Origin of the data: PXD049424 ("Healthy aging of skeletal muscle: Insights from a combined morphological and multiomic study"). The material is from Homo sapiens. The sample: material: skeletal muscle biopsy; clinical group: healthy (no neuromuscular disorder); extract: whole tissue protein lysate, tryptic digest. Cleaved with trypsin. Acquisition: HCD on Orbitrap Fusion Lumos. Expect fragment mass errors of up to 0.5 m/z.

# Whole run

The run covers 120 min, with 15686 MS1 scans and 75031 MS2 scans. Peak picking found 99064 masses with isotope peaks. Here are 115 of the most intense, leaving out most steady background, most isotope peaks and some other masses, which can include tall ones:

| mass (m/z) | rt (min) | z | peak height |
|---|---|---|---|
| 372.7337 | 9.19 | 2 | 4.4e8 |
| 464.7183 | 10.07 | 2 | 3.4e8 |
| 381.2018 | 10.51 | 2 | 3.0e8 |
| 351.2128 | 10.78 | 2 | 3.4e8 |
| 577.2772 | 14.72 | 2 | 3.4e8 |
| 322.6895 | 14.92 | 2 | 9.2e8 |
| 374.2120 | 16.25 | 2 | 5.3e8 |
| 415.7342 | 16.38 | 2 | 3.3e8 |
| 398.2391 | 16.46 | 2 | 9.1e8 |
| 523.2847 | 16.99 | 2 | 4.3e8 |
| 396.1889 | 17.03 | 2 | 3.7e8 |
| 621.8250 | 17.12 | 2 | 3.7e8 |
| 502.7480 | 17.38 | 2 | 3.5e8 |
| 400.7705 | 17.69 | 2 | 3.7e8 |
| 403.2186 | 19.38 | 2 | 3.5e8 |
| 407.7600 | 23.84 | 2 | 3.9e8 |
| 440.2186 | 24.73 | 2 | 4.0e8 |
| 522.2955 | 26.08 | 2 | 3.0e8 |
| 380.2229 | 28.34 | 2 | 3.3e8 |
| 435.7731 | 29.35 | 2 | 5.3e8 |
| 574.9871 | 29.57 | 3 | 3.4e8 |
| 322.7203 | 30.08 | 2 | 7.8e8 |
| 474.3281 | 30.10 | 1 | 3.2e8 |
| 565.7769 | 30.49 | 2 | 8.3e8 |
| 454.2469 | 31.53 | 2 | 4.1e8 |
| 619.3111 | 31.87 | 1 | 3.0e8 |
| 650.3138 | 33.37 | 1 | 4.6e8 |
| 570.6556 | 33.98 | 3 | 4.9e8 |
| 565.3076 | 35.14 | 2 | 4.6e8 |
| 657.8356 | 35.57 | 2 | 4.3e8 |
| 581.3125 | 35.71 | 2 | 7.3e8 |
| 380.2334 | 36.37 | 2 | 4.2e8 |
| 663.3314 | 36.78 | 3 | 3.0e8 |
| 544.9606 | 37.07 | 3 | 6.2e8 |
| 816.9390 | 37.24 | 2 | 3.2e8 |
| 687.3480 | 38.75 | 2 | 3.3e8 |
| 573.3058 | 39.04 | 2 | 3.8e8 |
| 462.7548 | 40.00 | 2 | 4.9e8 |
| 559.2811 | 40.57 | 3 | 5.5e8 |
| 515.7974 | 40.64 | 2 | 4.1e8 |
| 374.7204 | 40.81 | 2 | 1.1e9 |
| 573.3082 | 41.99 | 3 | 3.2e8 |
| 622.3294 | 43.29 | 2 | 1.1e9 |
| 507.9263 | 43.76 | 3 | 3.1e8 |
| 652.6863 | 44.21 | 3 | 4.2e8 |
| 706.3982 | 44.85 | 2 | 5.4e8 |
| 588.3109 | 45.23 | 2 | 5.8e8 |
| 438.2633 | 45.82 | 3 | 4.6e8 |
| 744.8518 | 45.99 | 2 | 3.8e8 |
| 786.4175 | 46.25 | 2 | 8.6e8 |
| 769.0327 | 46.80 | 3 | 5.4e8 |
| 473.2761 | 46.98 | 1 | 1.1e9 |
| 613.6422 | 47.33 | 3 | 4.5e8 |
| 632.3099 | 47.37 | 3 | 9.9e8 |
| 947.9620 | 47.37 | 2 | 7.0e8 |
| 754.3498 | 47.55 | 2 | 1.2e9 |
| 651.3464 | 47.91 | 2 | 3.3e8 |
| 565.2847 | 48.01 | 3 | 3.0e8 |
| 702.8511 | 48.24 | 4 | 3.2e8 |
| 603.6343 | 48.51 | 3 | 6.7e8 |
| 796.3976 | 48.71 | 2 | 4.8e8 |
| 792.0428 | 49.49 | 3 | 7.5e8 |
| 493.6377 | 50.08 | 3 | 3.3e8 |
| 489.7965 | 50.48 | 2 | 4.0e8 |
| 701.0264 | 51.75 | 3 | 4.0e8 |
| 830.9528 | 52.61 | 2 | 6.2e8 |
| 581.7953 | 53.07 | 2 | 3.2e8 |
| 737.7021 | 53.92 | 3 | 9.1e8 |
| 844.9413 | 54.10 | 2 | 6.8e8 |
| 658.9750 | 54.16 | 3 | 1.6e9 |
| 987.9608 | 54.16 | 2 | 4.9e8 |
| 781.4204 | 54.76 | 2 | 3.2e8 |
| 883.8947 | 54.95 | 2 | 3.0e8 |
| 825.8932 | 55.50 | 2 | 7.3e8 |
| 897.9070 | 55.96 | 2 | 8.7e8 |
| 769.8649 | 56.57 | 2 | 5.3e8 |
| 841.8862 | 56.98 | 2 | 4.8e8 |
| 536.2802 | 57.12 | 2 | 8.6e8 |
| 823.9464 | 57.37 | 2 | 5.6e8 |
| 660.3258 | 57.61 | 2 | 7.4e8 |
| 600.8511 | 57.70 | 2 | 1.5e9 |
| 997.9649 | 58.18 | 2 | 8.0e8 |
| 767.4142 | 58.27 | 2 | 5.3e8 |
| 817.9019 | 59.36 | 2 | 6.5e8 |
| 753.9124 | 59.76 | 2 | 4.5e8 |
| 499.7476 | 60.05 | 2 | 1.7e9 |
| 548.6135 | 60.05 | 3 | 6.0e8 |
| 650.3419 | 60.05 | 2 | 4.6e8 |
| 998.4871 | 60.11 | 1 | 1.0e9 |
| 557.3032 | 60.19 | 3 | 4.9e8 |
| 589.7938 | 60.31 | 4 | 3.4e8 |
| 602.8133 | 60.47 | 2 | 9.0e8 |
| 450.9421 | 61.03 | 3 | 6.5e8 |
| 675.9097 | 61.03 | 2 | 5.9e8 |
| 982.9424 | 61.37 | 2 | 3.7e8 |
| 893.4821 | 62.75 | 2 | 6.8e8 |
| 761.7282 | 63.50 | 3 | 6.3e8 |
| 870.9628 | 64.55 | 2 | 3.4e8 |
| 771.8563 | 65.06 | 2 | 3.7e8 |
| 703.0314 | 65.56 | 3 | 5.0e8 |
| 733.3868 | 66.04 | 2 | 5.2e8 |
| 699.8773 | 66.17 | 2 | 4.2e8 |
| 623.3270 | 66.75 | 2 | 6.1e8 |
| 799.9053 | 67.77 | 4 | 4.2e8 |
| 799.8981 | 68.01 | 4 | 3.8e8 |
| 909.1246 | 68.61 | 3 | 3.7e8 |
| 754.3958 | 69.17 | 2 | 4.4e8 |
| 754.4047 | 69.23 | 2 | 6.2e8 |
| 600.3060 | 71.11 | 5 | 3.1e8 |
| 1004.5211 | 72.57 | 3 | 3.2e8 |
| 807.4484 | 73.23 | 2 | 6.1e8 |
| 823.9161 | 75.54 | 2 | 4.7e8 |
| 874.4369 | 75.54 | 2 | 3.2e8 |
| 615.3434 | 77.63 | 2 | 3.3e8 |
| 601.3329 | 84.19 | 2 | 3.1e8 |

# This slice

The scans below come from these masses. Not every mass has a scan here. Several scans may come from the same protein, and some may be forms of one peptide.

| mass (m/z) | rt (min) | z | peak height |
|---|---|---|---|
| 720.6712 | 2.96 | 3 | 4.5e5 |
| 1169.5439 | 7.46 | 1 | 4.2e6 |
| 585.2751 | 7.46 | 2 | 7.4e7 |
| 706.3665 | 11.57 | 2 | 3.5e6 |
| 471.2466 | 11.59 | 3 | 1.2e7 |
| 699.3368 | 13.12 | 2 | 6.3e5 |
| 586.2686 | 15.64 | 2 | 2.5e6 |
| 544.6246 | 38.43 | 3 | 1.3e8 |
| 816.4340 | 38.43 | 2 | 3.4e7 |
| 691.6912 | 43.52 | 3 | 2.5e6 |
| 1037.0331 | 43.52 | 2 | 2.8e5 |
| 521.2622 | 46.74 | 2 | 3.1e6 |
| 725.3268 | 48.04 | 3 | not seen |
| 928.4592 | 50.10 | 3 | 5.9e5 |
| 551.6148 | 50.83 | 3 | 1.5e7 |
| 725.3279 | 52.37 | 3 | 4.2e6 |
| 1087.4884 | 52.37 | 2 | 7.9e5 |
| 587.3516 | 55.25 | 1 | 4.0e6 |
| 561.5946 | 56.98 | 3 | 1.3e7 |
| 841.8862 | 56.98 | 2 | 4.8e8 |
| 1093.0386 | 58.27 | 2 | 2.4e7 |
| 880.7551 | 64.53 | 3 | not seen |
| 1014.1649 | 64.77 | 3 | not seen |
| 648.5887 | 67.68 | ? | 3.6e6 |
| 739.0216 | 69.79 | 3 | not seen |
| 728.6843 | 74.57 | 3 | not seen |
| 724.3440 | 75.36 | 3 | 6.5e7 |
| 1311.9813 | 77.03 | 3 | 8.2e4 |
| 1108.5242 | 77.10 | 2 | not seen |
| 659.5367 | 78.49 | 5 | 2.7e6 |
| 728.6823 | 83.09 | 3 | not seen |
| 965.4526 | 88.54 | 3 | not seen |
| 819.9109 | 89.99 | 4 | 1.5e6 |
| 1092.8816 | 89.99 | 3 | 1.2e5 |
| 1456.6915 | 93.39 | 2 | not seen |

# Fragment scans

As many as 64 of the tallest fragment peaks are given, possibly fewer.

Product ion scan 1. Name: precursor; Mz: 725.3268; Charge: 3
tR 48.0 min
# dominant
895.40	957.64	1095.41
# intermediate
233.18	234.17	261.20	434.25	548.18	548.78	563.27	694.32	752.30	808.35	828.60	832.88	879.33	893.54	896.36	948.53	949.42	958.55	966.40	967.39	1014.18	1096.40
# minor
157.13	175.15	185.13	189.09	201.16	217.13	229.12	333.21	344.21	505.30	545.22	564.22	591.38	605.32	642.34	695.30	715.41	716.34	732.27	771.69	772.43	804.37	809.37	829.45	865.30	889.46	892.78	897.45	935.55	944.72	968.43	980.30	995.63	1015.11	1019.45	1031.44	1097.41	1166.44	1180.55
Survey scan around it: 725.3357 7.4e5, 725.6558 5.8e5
Plausible peptides:
- SEMKM[Oxidation]EIDDLASNMETVSK	55%
- SEM[Oxidation]KMEIDDLASNMETVSK	40%
These differ only in where the modification sits.
From: Myosin-1 (MYH1, P12882)
Assignments, taking the likeliest candidate: 189.09 is a2, 217.13 is b2 or y2-NH3, 234.17 is y2, 333.21 is y3, 434.25 is y4, 545.22 is y5-H2O, 548.18 is b9^2, 563.27 is y5, 564.22 is y5 iso1, 694.32 is y6, 695.30 is y6 iso1, 752.30 is b6, 808.35 is y7, 809.37 is y7 iso1, 865.30 is b7, 895.40 is y8, 896.36 is y8 iso1, 966.40 is y9, 967.39 is y9 iso1, 980.30 is b8, 1095.41 is b9, 1096.40 is b9 iso1, 1180.55 is a10

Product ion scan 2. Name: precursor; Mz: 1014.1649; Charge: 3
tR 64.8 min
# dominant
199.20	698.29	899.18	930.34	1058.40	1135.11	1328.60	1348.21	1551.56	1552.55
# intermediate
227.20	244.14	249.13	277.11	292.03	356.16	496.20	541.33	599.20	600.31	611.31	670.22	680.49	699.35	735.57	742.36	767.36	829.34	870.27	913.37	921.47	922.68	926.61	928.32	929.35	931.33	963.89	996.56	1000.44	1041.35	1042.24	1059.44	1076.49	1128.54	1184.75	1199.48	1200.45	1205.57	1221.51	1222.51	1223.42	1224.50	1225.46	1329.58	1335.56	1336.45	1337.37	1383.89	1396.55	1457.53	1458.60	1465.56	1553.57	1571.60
Plausible peptides:
- KQVEQEKSELQAALEEAEASLEHEEGK with an M+1 precursor	60%
From: Myosin-1 (MYH1, P12882), if the peptide is right
Assignments: 356.16 is b3, 599.20 is y5, 600.31 is b10^2 or y11^2, 735.57 is b13^2, 742.36 is b6, 870.27 is b7, 928.32 is y8, 1076.49 is y20-H2O^2, 1128.54 is y10, 1199.48 is y11, 1200.45 is y11 iso1, 1205.57 is y22-NH3^2 or y22-H2O^2, 1221.51 is b22^2, 1328.60 is y12, 1329.58 is y12 iso1, 1457.53 is y13, 1458.60 is y13 iso1

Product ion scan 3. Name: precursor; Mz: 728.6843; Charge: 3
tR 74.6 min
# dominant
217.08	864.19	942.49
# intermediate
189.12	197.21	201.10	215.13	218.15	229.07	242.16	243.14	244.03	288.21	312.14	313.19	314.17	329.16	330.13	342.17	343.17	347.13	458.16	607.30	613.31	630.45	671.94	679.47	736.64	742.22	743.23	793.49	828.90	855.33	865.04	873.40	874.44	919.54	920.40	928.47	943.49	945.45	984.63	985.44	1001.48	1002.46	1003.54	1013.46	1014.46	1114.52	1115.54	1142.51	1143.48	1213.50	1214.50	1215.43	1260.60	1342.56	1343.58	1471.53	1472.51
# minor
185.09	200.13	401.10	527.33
Plausible peptides:
- SELQAALEEAEASLEHEEGK[Methyl]	75%
From: Myosin-1 (MYH1, P12882), if the peptide is right
Assignments: 189.12 is a2, 200.13 is y2-H2O, 201.10 is y2-NH3, 217.08 is b2, 218.15 is y2, 312.14 is b3-H2O, 329.16 is y3-H2O, 330.13 is b3, 347.13 is y3, 458.16 is b4, 607.30 is y11^2, 613.31 is y5, 671.94 is y12^2, 736.64 is y13^2, 742.22 is y6, 855.33 is y7, 864.19 is y16^2, 919.54 is b17^2, 942.49 is y8, 984.63 is y18^2, 1013.46 is y9, 1014.46 is y9 iso1, 1142.51 is y10, 1143.48 is y10 iso1, 1213.50 is y11, 1214.50 is y11 iso1, 1342.56 is y12, 1343.58 is y12 iso1, 1471.53 is y13

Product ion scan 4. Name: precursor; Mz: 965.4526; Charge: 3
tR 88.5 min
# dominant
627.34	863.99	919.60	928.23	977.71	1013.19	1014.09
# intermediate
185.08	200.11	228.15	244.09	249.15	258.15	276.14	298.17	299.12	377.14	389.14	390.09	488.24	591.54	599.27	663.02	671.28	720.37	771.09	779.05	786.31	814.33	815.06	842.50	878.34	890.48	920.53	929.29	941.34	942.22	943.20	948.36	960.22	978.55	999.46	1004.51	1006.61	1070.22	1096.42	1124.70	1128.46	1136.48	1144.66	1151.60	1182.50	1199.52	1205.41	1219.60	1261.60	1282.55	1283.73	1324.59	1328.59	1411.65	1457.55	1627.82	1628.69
Plausible peptides:
- [Gln->pyro-Glu]-QVEQEKSELQAALEEAEASLEHEEGK	90%
From: Myosin-1 (MYH1, P12882)
Assignments: 299.12 is b5^2, 599.27 is y5, 627.34 is b11^2, 663.02 is b12^2, 720.37 is y13-H2O^2, 786.31 is y14^2, 928.23 is y8, 929.29 is y8 iso1, 941.34 is b8, 948.36 is b17^2, 977.71 is y18^2, 999.46 is y9, 1128.46 is y10, 1182.50 is b10, 1199.52 is y11, 1324.59 is b12, 1328.59 is y12, 1457.55 is y13

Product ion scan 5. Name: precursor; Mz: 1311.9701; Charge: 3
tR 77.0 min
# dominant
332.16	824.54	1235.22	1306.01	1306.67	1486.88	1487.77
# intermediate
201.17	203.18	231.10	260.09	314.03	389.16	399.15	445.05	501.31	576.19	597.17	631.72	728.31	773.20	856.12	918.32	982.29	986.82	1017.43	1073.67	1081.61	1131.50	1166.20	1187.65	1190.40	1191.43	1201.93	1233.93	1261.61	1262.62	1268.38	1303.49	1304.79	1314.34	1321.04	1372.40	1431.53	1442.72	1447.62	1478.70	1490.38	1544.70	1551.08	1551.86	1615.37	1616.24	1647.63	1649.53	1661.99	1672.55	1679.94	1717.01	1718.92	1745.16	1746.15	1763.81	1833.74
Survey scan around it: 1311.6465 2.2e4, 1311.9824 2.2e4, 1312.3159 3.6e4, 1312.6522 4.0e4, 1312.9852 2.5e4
Plausible peptides:
- MVTLMQEKNDLQLQVQ[Deamidated]AEADSLADAEERC[Carbamidomethyl]DQLIK	30%
- MVTLMQEKNDLQLQVQAEADSLADAEERC[Carbamidomethyl]DQLIK with an M+1 precursor	30%
- MVTLMQ[Deamidated]EKNDLQLQVQAEADSLADAEERC[Carbamidomethyl]DQLIK	15%
- MVTLMQEKN[Deamidated]DLQLQVQAEADSLADAEERC[Carbamidomethyl]DQLIK	10%
From: Myosin-1 (MYH1, P12882)
Assignments, taking the likeliest candidate: 203.18 is a2, 231.10 is b2, 260.09 is y2, 314.03 is b3-H2O, 332.16 is b3, 445.05 is b4, 501.31 is y4, 576.19 is b5, 773.20 is b13^2, 824.54 is y14^2, 982.29 is y17^2, 986.82 is b17^2, 1017.43 is y18^2, 1131.50 is y20^2, 1187.65 is b21^2, 1190.40 is b10 or y9, 1201.93 is y31^3, 1235.22 is y32^3 or b22-H2O^2, 1261.61 is y10, 1262.62 is y10 iso1, 1268.38 is y33^3, 1303.49 is b11, 1306.01 is prec-H2O^3, 1372.40 is y24^2 or b25^2, 1431.53 is b12, 1447.62 is y12, 1486.88 is y26^2, 1544.70 is b13, 1551.08 is y27^2, 1647.63 is y14, 1672.55 is b14, 1679.94 is y29^2, 1717.01 is b30^2, 1745.16 is y30^2, 1833.74 is y16

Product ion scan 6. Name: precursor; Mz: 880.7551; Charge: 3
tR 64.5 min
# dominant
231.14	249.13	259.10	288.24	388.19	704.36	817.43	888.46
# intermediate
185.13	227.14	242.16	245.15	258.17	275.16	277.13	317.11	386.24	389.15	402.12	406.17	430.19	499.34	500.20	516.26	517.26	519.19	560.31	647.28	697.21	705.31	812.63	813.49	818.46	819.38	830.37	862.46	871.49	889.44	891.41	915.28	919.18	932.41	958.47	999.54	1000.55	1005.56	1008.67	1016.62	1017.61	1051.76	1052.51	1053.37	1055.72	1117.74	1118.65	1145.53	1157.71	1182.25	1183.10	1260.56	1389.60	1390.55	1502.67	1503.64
Plausible peptides:
- EFEMSGLQ[Deamidated]SKIEDEQALGMQLQK	75%
- EFEMSGLQSKIEDEQALGMQLQK with an M+1 precursor	10%
From: Myosin-1 (MYH1, P12882)
Assignments, taking the likeliest candidate: 249.13 is a2, 259.10 is b2-H2O or y4^2, 275.16 is y2, 277.13 is b2, 388.19 is y3, 389.15 is y3 iso1, 406.17 is b3, 516.26 is y4, 519.19 is b4-H2O, 647.28 is y5, 704.36 is y6, 705.31 is y6 iso1, 817.43 is y7, 818.46 is y7 iso1, 871.49 is y8-NH3, 888.46 is y8, 889.44 is y8 iso1, 999.54 is y9-NH3, 1016.62 is y9, 1052.51 is y19^2, 1145.53 is y10, 1260.56 is y11, 1389.60 is y12, 1390.55 is y12 iso1, 1502.67 is y13, 1503.64 is y13 iso1

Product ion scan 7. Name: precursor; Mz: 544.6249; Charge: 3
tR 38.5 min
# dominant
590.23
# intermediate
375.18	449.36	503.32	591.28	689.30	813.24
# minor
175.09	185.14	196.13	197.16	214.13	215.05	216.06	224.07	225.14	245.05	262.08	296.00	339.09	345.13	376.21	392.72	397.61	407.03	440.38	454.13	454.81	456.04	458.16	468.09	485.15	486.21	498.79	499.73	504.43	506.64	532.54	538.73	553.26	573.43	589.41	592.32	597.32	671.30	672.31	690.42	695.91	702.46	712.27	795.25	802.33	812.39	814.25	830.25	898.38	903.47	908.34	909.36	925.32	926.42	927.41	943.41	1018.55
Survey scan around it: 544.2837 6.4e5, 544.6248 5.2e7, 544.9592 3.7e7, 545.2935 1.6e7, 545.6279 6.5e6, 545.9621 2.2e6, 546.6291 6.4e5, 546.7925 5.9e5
Plausible peptides:
- QLDEKDTLVSQLSR	99%
From: Myosin-1 (MYH1, P12882)
Assignments: 175.09 is y1, 214.13 is a2, 224.07 is b2-H2O, 245.05 is y2-NH3, 262.08 is y2, 339.09 is b3-H2O, 345.13 is y6^2, 375.18 is y3, 376.21 is y3 iso1, 503.32 is y4, 504.43 is y4 iso1, 538.73 is prec-H2O^3, 590.23 is y5, 591.28 is y5 iso1, 671.30 is y6-H2O, 689.30 is y6, 690.42 is y6 iso1, 695.91 is y12^2, 712.27 is b6-NH3, 802.33 is y7, 830.25 is b7, 903.47 is y8, 926.42 is b8-NH3, 927.41 is b8-NH3 iso1, 943.41 is b8, 1018.55 is y9

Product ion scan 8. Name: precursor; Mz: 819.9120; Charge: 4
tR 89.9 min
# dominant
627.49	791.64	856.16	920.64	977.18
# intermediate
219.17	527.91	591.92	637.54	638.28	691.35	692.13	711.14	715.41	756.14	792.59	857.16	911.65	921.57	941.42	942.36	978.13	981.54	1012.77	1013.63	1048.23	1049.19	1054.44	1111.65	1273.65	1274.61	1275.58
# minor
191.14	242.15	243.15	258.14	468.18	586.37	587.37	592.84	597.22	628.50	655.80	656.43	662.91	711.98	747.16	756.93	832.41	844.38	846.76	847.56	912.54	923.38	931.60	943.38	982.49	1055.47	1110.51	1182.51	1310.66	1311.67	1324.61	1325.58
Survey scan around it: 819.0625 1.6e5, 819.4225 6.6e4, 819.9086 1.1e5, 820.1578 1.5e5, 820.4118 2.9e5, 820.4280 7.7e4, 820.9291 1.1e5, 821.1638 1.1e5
Compared with scan 4, the neutral mass is about 382.28 Da heavier. Recurring here: scan 4's b8, b10, b11^2, b12 and b12^2. Moved by the same mass, divided by the ion's charge: that scan's y5 to 981.54 (y8 here), y8 to 1310.66 (y11 here), y14^2 to 977.18 (y17^2 here).
Plausible peptides:
- [Gln->pyro-Glu]-QVEQEKSELQAALEEAEASLEHEEGKILR	99%
From: Myosin-1 (MYH1, P12882)
Assignments: 468.18 is b4, 527.91 is b9^2 or y14^3, 586.37 is y5, 591.92 is b10^2, 597.22 is b5, 627.49 is b11^2, 662.91 is b12^2, 691.35 is y12^2, 715.41 is y6, 756.14 is y13^2, 791.64 is y14^2, 844.38 is y7, 856.16 is y15^2, 920.64 is y16^2, 923.38 is b8-H2O, 941.42 is b8, 942.36 is b8 iso1, 977.18 is y17^2, 981.54 is y8, 982.49 is y8 iso1, 1012.77 is y18^2, 1048.23 is y19^2, 1054.44 is b9, 1055.47 is b9 iso1, 1110.51 is y9, 1182.51 is b10, 1310.66 is y11, 1311.67 is y11 iso1, 1324.61 is b12, 1325.58 is b12 iso1

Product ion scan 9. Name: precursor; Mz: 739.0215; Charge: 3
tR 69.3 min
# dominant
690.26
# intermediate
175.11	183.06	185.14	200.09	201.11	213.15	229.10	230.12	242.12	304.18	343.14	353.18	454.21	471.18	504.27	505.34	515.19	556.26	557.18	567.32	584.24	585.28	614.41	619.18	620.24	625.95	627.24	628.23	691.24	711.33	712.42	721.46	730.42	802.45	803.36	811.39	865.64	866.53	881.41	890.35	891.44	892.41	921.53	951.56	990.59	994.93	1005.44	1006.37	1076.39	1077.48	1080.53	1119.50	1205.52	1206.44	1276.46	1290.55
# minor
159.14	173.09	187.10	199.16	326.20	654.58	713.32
Plausible peptides:
- NDLQLQVQAEADSLADAEER	99%
From: Myosin-1 (MYH1, P12882)
Assignments: 175.11 is y1, 230.12 is b2, 304.18 is y2, 343.14 is b3, 471.18 is b4, 504.27 is y4, 505.34 is y4 iso1, 556.26 is a5, 584.24 is b5, 619.18 is y5, 620.24 is y5 iso1, 690.26 is y6, 691.24 is y6 iso1, 712.42 is b6, 803.36 is y7, 811.39 is b7, 890.35 is y8, 891.44 is y8 iso1, 921.53 is b8-H2O, 1005.44 is y9, 1006.37 is y9 iso1, 1076.39 is y10, 1205.52 is y11, 1206.44 is y11 iso1, 1276.46 is y12

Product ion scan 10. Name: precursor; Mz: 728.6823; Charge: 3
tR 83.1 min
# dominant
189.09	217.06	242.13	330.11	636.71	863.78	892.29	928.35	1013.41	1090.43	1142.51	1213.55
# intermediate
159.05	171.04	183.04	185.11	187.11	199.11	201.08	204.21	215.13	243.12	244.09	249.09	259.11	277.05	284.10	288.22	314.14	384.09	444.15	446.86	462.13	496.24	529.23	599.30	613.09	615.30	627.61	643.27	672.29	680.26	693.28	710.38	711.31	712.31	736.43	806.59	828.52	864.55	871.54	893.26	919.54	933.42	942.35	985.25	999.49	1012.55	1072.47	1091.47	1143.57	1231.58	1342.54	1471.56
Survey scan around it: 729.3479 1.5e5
Relative to scan 4, the neutral mass is about 710.31 Da lighter. Recurring here: that scan's y5, y8 and y9.
Plausible peptides:
- SELQAALEEAE[Methyl]ASLEHEEGK	55%
- SELQAALEEAEASLE[Methyl]HEEGK	30%
These differ only in where the modification sits.
From: Myosin-1 (MYH1, P12882), if the peptide is right
Assignments, taking the likeliest candidate: 187.11 is y2-NH3, 189.09 is a2, 204.21 is y2, 217.06 is b2, 330.11 is b3, 462.13 is y4, 529.23 is b5, 599.30 is y5, 672.29 is b13^2 or y12^2, 736.43 is y13^2, 828.52 is y15^2, 863.78 is y16^2, 928.35 is y8, 999.49 is y9, 1142.51 is y10, 1143.57 is y10 iso1, 1213.55 is y11, 1342.54 is y12, 1471.56 is y13

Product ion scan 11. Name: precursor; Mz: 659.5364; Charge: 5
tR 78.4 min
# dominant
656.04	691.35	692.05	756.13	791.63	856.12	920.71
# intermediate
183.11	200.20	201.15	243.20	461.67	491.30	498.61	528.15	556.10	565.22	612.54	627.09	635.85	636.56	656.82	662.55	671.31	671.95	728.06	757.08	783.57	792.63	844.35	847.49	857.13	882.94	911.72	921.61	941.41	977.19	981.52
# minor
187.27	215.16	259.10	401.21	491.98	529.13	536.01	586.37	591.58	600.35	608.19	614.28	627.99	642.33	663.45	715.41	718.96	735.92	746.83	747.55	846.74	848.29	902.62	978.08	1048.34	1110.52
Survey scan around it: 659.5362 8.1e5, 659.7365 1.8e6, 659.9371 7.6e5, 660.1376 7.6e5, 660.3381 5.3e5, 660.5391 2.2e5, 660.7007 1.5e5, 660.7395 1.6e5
Against scan 8, the neutral mass is about 17.03 Da heavier. Recurring here: scan 8's y9, y12^2, y13^2, y14^2, y15^2, y16^2, y17^2 and y19^2. Shifted by that mass, divided by the ion's charge: that scan's b5 to 614.28, b10^2 to 600.35, b11^2 to 635.85, b12^2 to 671.31.
Plausible peptides:
- QVEQEKSELQAALEEAEASLEHEEGKILR	99%
From: Myosin-1 (MYH1, P12882)
Assignments: 200.20 is a2, 401.21 is y3, 491.30 is y8^2, 528.15 is y14^3, 556.10 is y9^2, 586.37 is y5, 600.35 is b10^2, 612.54 is y10^2, 614.28 is b5, 635.85 is b11^2, 671.31 is b12^2, 691.35 is y12^2, 715.41 is y6, 728.06 is b13^2, 756.13 is y13^2, 791.63 is y14^2, 844.35 is y7, 856.12 is y15^2, 920.71 is y16^2, 941.41 is b8-NH3, 977.19 is y17^2, 981.52 is y8, 1048.34 is y19^2, 1110.52 is y9

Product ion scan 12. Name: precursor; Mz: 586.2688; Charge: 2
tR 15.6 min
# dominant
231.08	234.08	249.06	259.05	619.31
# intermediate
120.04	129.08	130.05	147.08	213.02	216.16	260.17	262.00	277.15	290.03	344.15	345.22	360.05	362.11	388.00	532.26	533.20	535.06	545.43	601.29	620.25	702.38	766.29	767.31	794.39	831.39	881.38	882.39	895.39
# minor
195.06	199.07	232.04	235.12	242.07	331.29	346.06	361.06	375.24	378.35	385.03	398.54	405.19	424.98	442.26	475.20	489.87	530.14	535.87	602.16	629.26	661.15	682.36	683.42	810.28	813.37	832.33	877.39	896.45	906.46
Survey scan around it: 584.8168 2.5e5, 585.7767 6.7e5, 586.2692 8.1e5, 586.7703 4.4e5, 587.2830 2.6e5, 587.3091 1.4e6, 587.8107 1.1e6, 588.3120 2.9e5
Plausible peptides:
- EFEM[Oxidation]SGLQSK	99%
From: Myosin-1 (MYH1, P12882)
Assignments: 120.04 is Imm-F, 129.08 is y1-H2O, 130.05 is y1-NH3, 147.08 is y1, 234.08 is y2, 249.06 is a2, 259.05 is b2-H2O, 277.15 is b2, 344.15 is y3-H2O, 362.11 is y3, 475.20 is y4, 532.26 is y5, 533.20 is y5 iso1, 535.06 is b4-H2O, 535.87 is b4-H2O iso1, 601.29 is y6-H2O, 602.16 is y6-H2O iso1, 619.31 is y6, 620.25 is y6 iso1, 766.29 is y7, 767.31 is y7 iso1, 810.28 is b7, 877.39 is y8-H2O, 895.39 is y8, 896.45 is y8 iso1

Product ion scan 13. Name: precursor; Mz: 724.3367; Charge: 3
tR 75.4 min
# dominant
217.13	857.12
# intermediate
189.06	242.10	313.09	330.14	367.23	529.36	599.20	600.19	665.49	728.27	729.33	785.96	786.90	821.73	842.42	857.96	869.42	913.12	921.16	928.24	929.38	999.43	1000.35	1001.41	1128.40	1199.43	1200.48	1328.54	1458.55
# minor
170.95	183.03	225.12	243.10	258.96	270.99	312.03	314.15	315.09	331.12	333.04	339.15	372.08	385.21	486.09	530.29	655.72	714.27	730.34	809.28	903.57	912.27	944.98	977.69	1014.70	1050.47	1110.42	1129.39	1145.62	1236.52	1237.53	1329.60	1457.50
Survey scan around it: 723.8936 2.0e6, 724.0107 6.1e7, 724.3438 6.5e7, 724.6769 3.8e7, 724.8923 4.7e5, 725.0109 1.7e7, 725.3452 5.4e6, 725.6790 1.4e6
Relative to scan 4, this peptide measures about 723.35 Da lighter. The peaks in common include that scan's y5, y8, y9, y10, y11, y12, y13 and y14^2.
Plausible peptides:
- SELQ[Deamidated]AALEEAEASLEHEEGK	70%
- SELQAALEEAEASLEHEEGK with an M+1 precursor	10%
A deamidated peptide is hard to tell from a heavier isotope of the unmodified one.
From: Myosin-1 (MYH1, P12882), if the peptide is right
Assignments, taking the likeliest candidate: 189.06 is a2, 217.13 is b2, 312.03 is b3-H2O, 315.09 is y3-H2O, 330.14 is b3, 333.04 is y3, 599.20 is y5, 714.27 is b7, 728.27 is y6, 785.96 is y14^2, 821.73 is y15^2, 857.12 is y16^2, 928.24 is y8, 929.38 is y8 iso1, 999.43 is y9, 1000.35 is y9 iso1, 1110.42 is y10-H2O, 1128.40 is y10, 1129.39 is y10 iso1, 1199.43 is y11, 1200.48 is y11 iso1, 1328.54 is y12, 1329.60 is y12 iso1, 1457.50 is y13

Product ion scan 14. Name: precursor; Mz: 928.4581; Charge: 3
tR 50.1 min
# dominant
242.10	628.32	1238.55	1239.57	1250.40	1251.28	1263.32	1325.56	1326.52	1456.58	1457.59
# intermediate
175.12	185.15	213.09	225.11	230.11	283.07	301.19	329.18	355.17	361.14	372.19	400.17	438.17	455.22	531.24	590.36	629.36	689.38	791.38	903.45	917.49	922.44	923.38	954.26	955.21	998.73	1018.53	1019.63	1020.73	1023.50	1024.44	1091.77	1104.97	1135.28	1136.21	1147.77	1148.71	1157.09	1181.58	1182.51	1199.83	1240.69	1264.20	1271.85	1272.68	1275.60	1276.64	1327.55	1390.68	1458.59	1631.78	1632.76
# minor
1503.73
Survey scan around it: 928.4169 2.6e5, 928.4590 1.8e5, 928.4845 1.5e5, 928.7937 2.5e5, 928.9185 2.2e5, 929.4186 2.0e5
Compared with scan 7, this peptide measures about 1151.50 Da heavier. The peaks in common include that scan's y1, y5, y6, y8 and y9. Shifted by that mass, divided by the ion's charge: that scan's y12^2 to 1271.85 (y22^2 here).
Plausible peptides:
- LQTESGEYSRQ[Deamidated]LDEKDTLVSQLSR	60%
- LQTESGEYSRQLDEKDTLVSQLSR with an M+1 precursor	30%
A deamidated peptide is hard to tell from a heavier isotope of the unmodified one.
From: Myosin-1 (MYH1, P12882)
Assignments, taking the likeliest candidate: 175.12 is y1, 225.11 is b2-NH3, 242.10 is b2, 455.22 is b4-NH3, 531.24 is a5, 590.36 is y5, 689.38 is y6, 903.45 is y8, 922.44 is prec-H2O^3, 1018.53 is y9, 1147.77 is y20-H2O^2, 1271.85 is y22^2, 1275.60 is y11, 1276.64 is y11 iso1, 1390.68 is y12, 1503.73 is y13

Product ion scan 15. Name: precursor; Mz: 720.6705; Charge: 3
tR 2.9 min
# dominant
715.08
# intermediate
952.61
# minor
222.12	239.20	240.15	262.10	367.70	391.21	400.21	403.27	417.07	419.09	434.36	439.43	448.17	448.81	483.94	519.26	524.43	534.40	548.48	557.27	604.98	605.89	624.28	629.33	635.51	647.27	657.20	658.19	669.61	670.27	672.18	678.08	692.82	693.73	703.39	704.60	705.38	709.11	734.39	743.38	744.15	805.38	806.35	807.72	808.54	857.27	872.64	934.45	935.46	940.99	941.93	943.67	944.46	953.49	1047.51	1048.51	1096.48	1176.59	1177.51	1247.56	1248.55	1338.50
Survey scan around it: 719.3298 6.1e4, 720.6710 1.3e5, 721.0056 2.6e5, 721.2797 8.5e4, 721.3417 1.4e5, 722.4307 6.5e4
Plausible peptides:
- QKC[Carbamidomethyl]EETHAELEASQKESR	99%
From: Myosin-1 (MYH1, P12882)
Assignments: 239.20 is b2-H2O, 262.10 is y2, 403.27 is y7^2, 519.26 is y4, 647.27 is y5, 692.82 is y12^2, 715.08 is prec-H2O^3, 734.39 is y6, 743.38 is y13^2, 805.38 is y7, 806.35 is y7 iso1, 807.72 is y14^2, 872.64 is y15^2, 934.45 is y8, 935.46 is y8 iso1, 952.61 is y16^2, 1047.51 is y9, 1048.51 is y9 iso1, 1176.59 is y10, 1177.51 is y10 iso1, 1247.56 is y11, 1248.55 is y11 iso1

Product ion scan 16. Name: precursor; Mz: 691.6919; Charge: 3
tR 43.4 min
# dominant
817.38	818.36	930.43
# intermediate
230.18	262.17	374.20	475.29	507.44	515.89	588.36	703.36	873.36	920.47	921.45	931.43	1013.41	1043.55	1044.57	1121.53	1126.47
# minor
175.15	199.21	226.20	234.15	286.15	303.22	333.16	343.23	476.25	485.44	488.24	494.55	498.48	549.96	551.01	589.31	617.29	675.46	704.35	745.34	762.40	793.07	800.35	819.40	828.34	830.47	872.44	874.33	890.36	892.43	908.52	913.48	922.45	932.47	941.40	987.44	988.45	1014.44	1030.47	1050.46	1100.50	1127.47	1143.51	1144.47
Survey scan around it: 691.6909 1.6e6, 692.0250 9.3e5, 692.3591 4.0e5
Plausible peptides:
- TKEEEQQR[Deamidated]LINDLTAQR	90%
From: Myosin-1 (MYH1, P12882) (or a close relative)
Assignments: 175.15 is y1, 230.18 is b2, 286.15 is y2-NH3, 303.22 is y2, 374.20 is y3, 475.29 is y4, 476.25 is y4 iso1, 488.24 is b4, 515.89 is b8^2, 588.36 is y5, 617.29 is b5, 703.36 is y6, 704.35 is y6 iso1, 745.34 is b6, 800.35 is y7-NH3 or b13^2, 817.38 is y7, 818.36 is y7 iso1, 873.36 is b7, 874.33 is b7 iso1, 913.48 is y8-NH3 or y15-H2O^2, 930.43 is y8, 931.43 is y8 iso1, 1030.47 is b8, 1043.55 is y9, 1044.57 is y9 iso1, 1143.51 is b9

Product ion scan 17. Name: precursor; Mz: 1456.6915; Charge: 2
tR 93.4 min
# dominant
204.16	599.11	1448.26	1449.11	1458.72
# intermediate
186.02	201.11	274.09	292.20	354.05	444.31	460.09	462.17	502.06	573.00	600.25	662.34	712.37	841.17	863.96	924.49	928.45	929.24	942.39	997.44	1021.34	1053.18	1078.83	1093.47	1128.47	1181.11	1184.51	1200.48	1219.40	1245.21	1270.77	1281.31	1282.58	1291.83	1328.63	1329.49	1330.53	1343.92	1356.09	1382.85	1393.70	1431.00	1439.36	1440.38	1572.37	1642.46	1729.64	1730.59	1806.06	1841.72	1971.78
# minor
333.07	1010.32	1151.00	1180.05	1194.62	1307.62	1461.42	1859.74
Plausible peptides:
- QVEQEKSELQAALEEAEASLEHEEGK with an M+1 precursor	30%
- QVEQEKSELQ[Deamidated]AALEEAEASLEHEEGK	10%
- QVEQ[Deamidated]EKSELQAALEEAEASLEHEEGK	5%
From: Myosin-1 (MYH1, P12882), if the peptide is right
Assignments, taking the likeliest candidate: 186.02 is y2-H2O, 204.16 is y2, 333.07 is y3, 444.31 is y4-H2O, 462.17 is y4, 599.11 is y5, 600.25 is y5 iso1, 841.17 is y7, 928.45 is y8, 1128.47 is y10, 1270.77 is b11, 1328.63 is y12

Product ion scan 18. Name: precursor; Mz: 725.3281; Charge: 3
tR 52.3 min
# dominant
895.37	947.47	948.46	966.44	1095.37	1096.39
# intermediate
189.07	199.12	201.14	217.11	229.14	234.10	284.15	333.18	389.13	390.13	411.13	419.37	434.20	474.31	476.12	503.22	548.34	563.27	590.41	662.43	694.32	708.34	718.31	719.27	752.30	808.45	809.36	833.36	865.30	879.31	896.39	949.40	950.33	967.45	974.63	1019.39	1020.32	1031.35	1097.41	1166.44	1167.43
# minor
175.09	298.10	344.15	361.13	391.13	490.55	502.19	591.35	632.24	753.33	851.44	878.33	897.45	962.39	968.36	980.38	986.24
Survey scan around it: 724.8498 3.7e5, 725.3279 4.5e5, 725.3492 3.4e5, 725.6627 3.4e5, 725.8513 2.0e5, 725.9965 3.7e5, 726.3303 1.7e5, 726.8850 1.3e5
Plausible peptides:
- SEMKM[Oxidation]EIDDLASNMETVSK	85%
- SEM[Oxidation]KMEIDDLASNMETVSK	10%
These differ only in where the modification sits.
From: Myosin-1 (MYH1, P12882)
Assignments, taking the likeliest candidate: 189.07 is a2, 199.12 is b2-H2O, 217.11 is b2, 234.10 is y2, 333.18 is y3, 434.20 is y4, 476.12 is b4, 548.34 is b9^2, 563.27 is y5, 694.32 is y6, 752.30 is b6, 753.33 is b6 iso1, 808.45 is y7, 809.36 is y7 iso1, 865.30 is b7, 878.33 is y8-NH3, 895.37 is y8, 896.39 is y8 iso1, 966.44 is y9, 967.45 is y9 iso1, 980.38 is b8, 1095.37 is b9, 1096.39 is b9 iso1

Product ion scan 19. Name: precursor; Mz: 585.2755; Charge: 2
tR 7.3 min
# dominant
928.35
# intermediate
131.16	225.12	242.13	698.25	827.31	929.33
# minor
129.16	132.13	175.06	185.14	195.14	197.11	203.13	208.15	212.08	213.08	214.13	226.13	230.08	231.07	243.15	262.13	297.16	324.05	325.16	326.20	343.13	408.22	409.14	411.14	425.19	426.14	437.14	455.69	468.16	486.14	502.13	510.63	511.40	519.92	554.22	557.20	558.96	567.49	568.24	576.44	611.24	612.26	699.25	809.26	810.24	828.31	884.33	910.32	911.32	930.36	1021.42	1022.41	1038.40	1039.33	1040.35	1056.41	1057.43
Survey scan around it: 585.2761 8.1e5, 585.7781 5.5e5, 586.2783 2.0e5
Plausible peptides:
- LQTESGEYSR	99%
From: Myosin-1 (MYH1, P12882)
Assignments: 175.06 is y1, 214.13 is a2, 225.12 is b2-NH3, 242.13 is b2, 262.13 is y2, 325.16 is b3-H2O, 343.13 is b3, 408.22 is y3-NH3, 425.19 is y3, 426.14 is y3 iso1, 519.92 is y9-H2O^2, 554.22 is y4, 611.24 is y5, 612.26 is y5 iso1, 698.25 is y6, 699.25 is y6 iso1, 809.26 is y7-H2O, 827.31 is y7, 828.31 is y7 iso1, 910.32 is y8-H2O, 928.35 is y8, 929.33 is y8 iso1, 1039.33 is y9-NH3, 1040.35 is y9-NH3 iso1, 1056.41 is y9, 1057.43 is y9 iso1

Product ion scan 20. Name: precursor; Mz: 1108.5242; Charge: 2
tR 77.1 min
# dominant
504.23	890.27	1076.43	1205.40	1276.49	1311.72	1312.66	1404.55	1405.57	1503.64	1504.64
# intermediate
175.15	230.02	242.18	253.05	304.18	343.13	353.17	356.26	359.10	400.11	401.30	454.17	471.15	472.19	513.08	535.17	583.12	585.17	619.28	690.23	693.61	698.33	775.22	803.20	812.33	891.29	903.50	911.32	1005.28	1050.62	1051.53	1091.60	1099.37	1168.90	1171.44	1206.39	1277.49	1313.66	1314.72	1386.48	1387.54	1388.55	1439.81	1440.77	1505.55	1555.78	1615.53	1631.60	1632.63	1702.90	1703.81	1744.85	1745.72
Against scan 9, the neutral mass is about 0.99 Da heavier. Recurring here: that scan's y5, y6, y7, y8, y9, y10, y11 and y12.
Plausible peptides:
- NDLQ[Deamidated]LQVQAEADSLADAEER	80%
- NDLQLQ[Deamidated]VQAEADSLADAEER	15%
These differ only in where the modification sits.
From: Myosin-1 (MYH1, P12882)
Assignments, taking the likeliest candidate: 175.15 is y1, 230.02 is b2, 304.18 is y2, 343.13 is b3, 454.17 is b4-H2O, 472.19 is b4, 504.23 is y4, 585.17 is b5, 619.28 is y5, 690.23 is y6, 803.20 is y7, 812.33 is b7, 890.27 is y8, 891.29 is y8 iso1, 1005.28 is y9, 1076.43 is y10, 1099.37 is prec-H2O^2, 1205.40 is y11, 1206.39 is y11 iso1, 1276.49 is y12, 1277.49 is y12 iso1, 1386.48 is y13-H2O, 1387.54 is y13-NH3, 1388.55 is y13-NH3 iso1, 1404.55 is y13, 1405.57 is y13 iso1, 1503.64 is y14, 1504.64 is y14 iso1, 1631.60 is y15, 1632.63 is y15 iso1, 1744.85 is y16, 1745.72 is y16 iso1

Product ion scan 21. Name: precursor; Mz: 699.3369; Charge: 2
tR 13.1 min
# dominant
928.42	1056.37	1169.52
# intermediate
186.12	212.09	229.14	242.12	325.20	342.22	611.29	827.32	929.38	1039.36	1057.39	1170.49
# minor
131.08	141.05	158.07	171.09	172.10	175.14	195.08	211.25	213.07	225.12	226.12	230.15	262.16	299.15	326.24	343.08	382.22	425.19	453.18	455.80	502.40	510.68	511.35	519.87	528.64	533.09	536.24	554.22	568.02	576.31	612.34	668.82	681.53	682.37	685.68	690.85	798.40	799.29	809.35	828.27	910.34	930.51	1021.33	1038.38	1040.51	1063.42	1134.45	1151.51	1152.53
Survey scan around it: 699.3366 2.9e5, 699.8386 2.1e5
Against scan 19, the neutral mass is about 228.12 Da heavier. Shared peaks include scan 19's y1, y2, y3, y5, y7, y8 and y9.
Plausible peptides:
- AR[Deamidated]LQTESGEYSR	90%
From: Myosin-1 (MYH1, P12882)
Assignments: 158.07 is y1-NH3, 175.14 is y1, 211.25 is b2-H2O, 212.09 is b2-NH3, 229.14 is b2, 262.16 is y2, 325.20 is b3-NH3, 342.22 is b3, 425.19 is y3, 453.18 is b4-NH3, 519.87 is y9-H2O^2, 536.24 is y4-H2O, 576.31 is y10-H2O^2, 611.29 is y5, 612.34 is y5 iso1, 809.35 is y7-H2O, 827.32 is y7, 828.27 is y7 iso1, 910.34 is y8-H2O, 928.42 is y8, 929.38 is y8 iso1, 1038.38 is y9-H2O, 1039.36 is y9-NH3, 1040.51 is y9-NH3 iso1, 1056.37 is y9, 1057.39 is y9 iso1, 1151.51 is y10-H2O, 1169.52 is y10, 1170.49 is y10 iso1

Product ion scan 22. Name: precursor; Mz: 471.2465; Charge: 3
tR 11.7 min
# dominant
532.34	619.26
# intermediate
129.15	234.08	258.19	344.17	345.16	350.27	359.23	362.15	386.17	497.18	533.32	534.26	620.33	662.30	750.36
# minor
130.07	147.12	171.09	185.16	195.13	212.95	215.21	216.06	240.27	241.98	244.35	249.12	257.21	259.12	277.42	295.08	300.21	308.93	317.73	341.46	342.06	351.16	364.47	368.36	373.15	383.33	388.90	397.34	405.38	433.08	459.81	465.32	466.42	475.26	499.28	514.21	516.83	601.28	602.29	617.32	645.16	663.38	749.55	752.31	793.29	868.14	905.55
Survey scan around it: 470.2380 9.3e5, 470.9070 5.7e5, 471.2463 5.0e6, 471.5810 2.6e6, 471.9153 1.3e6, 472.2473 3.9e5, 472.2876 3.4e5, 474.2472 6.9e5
Relative to scan 12, the neutral mass is about 240.19 Da heavier. Shared peaks include that scan's y1, y2, y3, y4, y5 and y6.
Plausible peptides:
- KKEFEMSGLQSK	99%
From: Myosin-1 (MYH1, P12882)
Assignments: 129.15 is b2^2 or y1-H2O, 147.12 is y1, 216.06 is y2-H2O, 234.08 is y2, 240.27 is b2-NH3, 257.21 is b2, 344.17 is y3-H2O, 345.16 is y3-NH3, 362.15 is y3, 386.17 is b3, 397.34 is b6^2, 465.32 is prec-H2O^3, 475.26 is y4, 516.83 is b9-H2O^2, 532.34 is y5, 619.26 is y6, 620.33 is y6 iso1, 662.30 is b5, 750.36 is y7, 793.29 is b6

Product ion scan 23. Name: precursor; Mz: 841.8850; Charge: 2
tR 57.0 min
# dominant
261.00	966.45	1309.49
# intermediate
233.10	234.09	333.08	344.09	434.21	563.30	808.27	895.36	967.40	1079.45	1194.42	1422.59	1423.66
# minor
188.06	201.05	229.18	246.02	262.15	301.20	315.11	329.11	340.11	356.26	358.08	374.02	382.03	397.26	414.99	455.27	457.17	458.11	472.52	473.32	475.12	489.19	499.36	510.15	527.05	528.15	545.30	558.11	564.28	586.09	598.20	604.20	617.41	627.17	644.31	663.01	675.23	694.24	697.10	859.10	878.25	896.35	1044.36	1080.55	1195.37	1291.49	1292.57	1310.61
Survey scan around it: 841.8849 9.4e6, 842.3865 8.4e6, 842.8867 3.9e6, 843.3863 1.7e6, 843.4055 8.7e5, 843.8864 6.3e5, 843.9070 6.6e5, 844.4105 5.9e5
Relative to scan 18, the neutral mass is about 491.21 Da lighter. Recurring here: scan 18's y2, y3, y4, y5, y6, y7, y8 and y9. Moved by the same mass: scan 18's b6 to 261.00 (b2 here), b7 to 374.02 (b3 here), b8 to 489.19 (b4 here), b9 to 604.20 (b5 here).
Plausible peptides:
- MEIDDLASNMETVSK	99%
From: Myosin-1 (MYH1, P12882)
Assignments: 233.10 is a2, 234.09 is y2, 261.00 is b2, 315.11 is y3-H2O, 333.08 is y3, 374.02 is b3, 434.21 is y4, 489.19 is b4, 545.30 is y5-H2O, 563.30 is y5, 564.28 is y5 iso1, 586.09 is b5-H2O, 604.20 is b5, 694.24 is y6, 808.27 is y7, 878.25 is y8-NH3, 895.36 is y8, 896.35 is y8 iso1, 966.45 is y9, 967.40 is y9 iso1, 1079.45 is y10, 1080.55 is y10 iso1, 1194.42 is y11, 1195.37 is y11 iso1, 1291.49 is y12-H2O, 1309.49 is y12, 1310.61 is y12 iso1, 1422.59 is y13, 1423.66 is y13 iso1

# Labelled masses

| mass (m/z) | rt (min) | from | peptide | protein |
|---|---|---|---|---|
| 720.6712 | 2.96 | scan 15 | QKC[Carbamidomethyl]EETHAELEASQKESR | MYH1 |
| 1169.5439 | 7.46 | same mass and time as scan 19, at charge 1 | LQTESGEYSR | MYH1 |
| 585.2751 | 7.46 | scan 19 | LQTESGEYSR | MYH1 |
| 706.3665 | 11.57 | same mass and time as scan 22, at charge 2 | KKEFEMSGLQSK | MYH1 |
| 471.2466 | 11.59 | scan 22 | KKEFEMSGLQSK | MYH1 |
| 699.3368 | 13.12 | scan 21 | AR[Deamidated]LQTESGEYSR | MYH1 |
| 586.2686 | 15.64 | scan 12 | EFEM[Oxidation]SGLQSK | MYH1 |
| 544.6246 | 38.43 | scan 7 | QLDEKDTLVSQLSR | MYH1 |
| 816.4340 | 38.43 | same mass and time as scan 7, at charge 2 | QLDEKDTLVSQLSR | MYH1 |
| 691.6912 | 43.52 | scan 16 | TKEEEQQR[Deamidated]LINDLTAQR | MYH1 (or a close relative) |
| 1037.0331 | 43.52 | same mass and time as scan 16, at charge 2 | TKEEEQQR[Deamidated]LINDLTAQR | MYH1 (or a close relative) |
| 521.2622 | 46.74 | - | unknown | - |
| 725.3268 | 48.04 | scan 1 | SEMKM[Oxidation]EIDDLASNMETVSK (site uncertain) | MYH1 |
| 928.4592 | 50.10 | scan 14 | LQTESGEYSRQ[Deamidated]LDEKDTLVSQLSR (uncertain) | MYH1 |
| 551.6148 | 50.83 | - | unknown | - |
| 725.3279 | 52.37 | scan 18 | SEMKM[Oxidation]EIDDLASNMETVSK (site uncertain) | MYH1 |
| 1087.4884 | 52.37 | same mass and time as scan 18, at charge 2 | SEMKM[Oxidation]EIDDLASNMETVSK (site uncertain) | MYH1 |
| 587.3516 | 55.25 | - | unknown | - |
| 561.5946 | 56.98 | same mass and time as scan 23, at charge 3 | MEIDDLASNMETVSK | MYH1 |
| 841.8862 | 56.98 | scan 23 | MEIDDLASNMETVSK | MYH1 |
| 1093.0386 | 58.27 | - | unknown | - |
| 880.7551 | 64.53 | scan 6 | EFEMSGLQ[Deamidated]SKIEDEQALGMQLQK (modification uncertain) | MYH1 |
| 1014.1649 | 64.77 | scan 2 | KQVEQEKSELQAALEEAEASLEHEEGK with an M+1 precursor (uncertain) | MYH1, if the peptide is right |
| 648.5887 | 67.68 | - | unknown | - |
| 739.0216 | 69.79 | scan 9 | NDLQLQVQAEADSLADAEER | MYH1 |
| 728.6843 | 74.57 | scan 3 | SELQAALEEAEASLEHEEGK[Methyl] (uncertain) | MYH1, if the peptide is right |
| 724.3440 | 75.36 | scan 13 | SELQ[Deamidated]AALEEAEASLEHEEGK (uncertain) | MYH1, if the peptide is right |
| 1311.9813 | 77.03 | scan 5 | MVTLMQEKNDLQLQVQ[Deamidated]AEADSLADAEERC[Carbamidomethyl]DQLIK (modification uncertain) | MYH1 |
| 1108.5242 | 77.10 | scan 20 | NDLQ[Deamidated]LQVQAEADSLADAEER (site uncertain) | MYH1 |
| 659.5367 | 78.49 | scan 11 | QVEQEKSELQAALEEAEASLEHEEGKILR | MYH1 |
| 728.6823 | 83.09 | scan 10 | SELQAALEEAE[Methyl]ASLEHEEGK (uncertain) | MYH1, if the peptide is right |
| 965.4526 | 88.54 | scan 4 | [Gln->pyro-Glu]-QVEQEKSELQAALEEAEASLEHEEGK | MYH1 |
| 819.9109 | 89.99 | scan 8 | [Gln->pyro-Glu]-QVEQEKSELQAALEEAEASLEHEEGKILR | MYH1 |
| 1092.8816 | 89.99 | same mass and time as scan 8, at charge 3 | [Gln->pyro-Glu]-QVEQEKSELQAALEEAEASLEHEEGKILR | MYH1 |
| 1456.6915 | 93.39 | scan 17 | QVEQEKSELQAALEEAEASLEHEEGK with an M+1 precursor (only a guess) | MYH1, if the peptide is right |

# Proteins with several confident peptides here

- Scans 1, 4, 5, 6, 7, 8, 9, 11, 12, 14, 15, 16, 18, 19, 20, 21, 22 and 23: 15 peptides of Myosin-1 (MYH1, P12882). These scans cover residues 881-914, 1086-1110, 1226-1244, 1265-1307, 1462-1479 and 1536-1564 of its 1939 residues. 1 of the peptides could also come from a close relative. Scans 2, 3, 10, 13 and 17 may belong here too.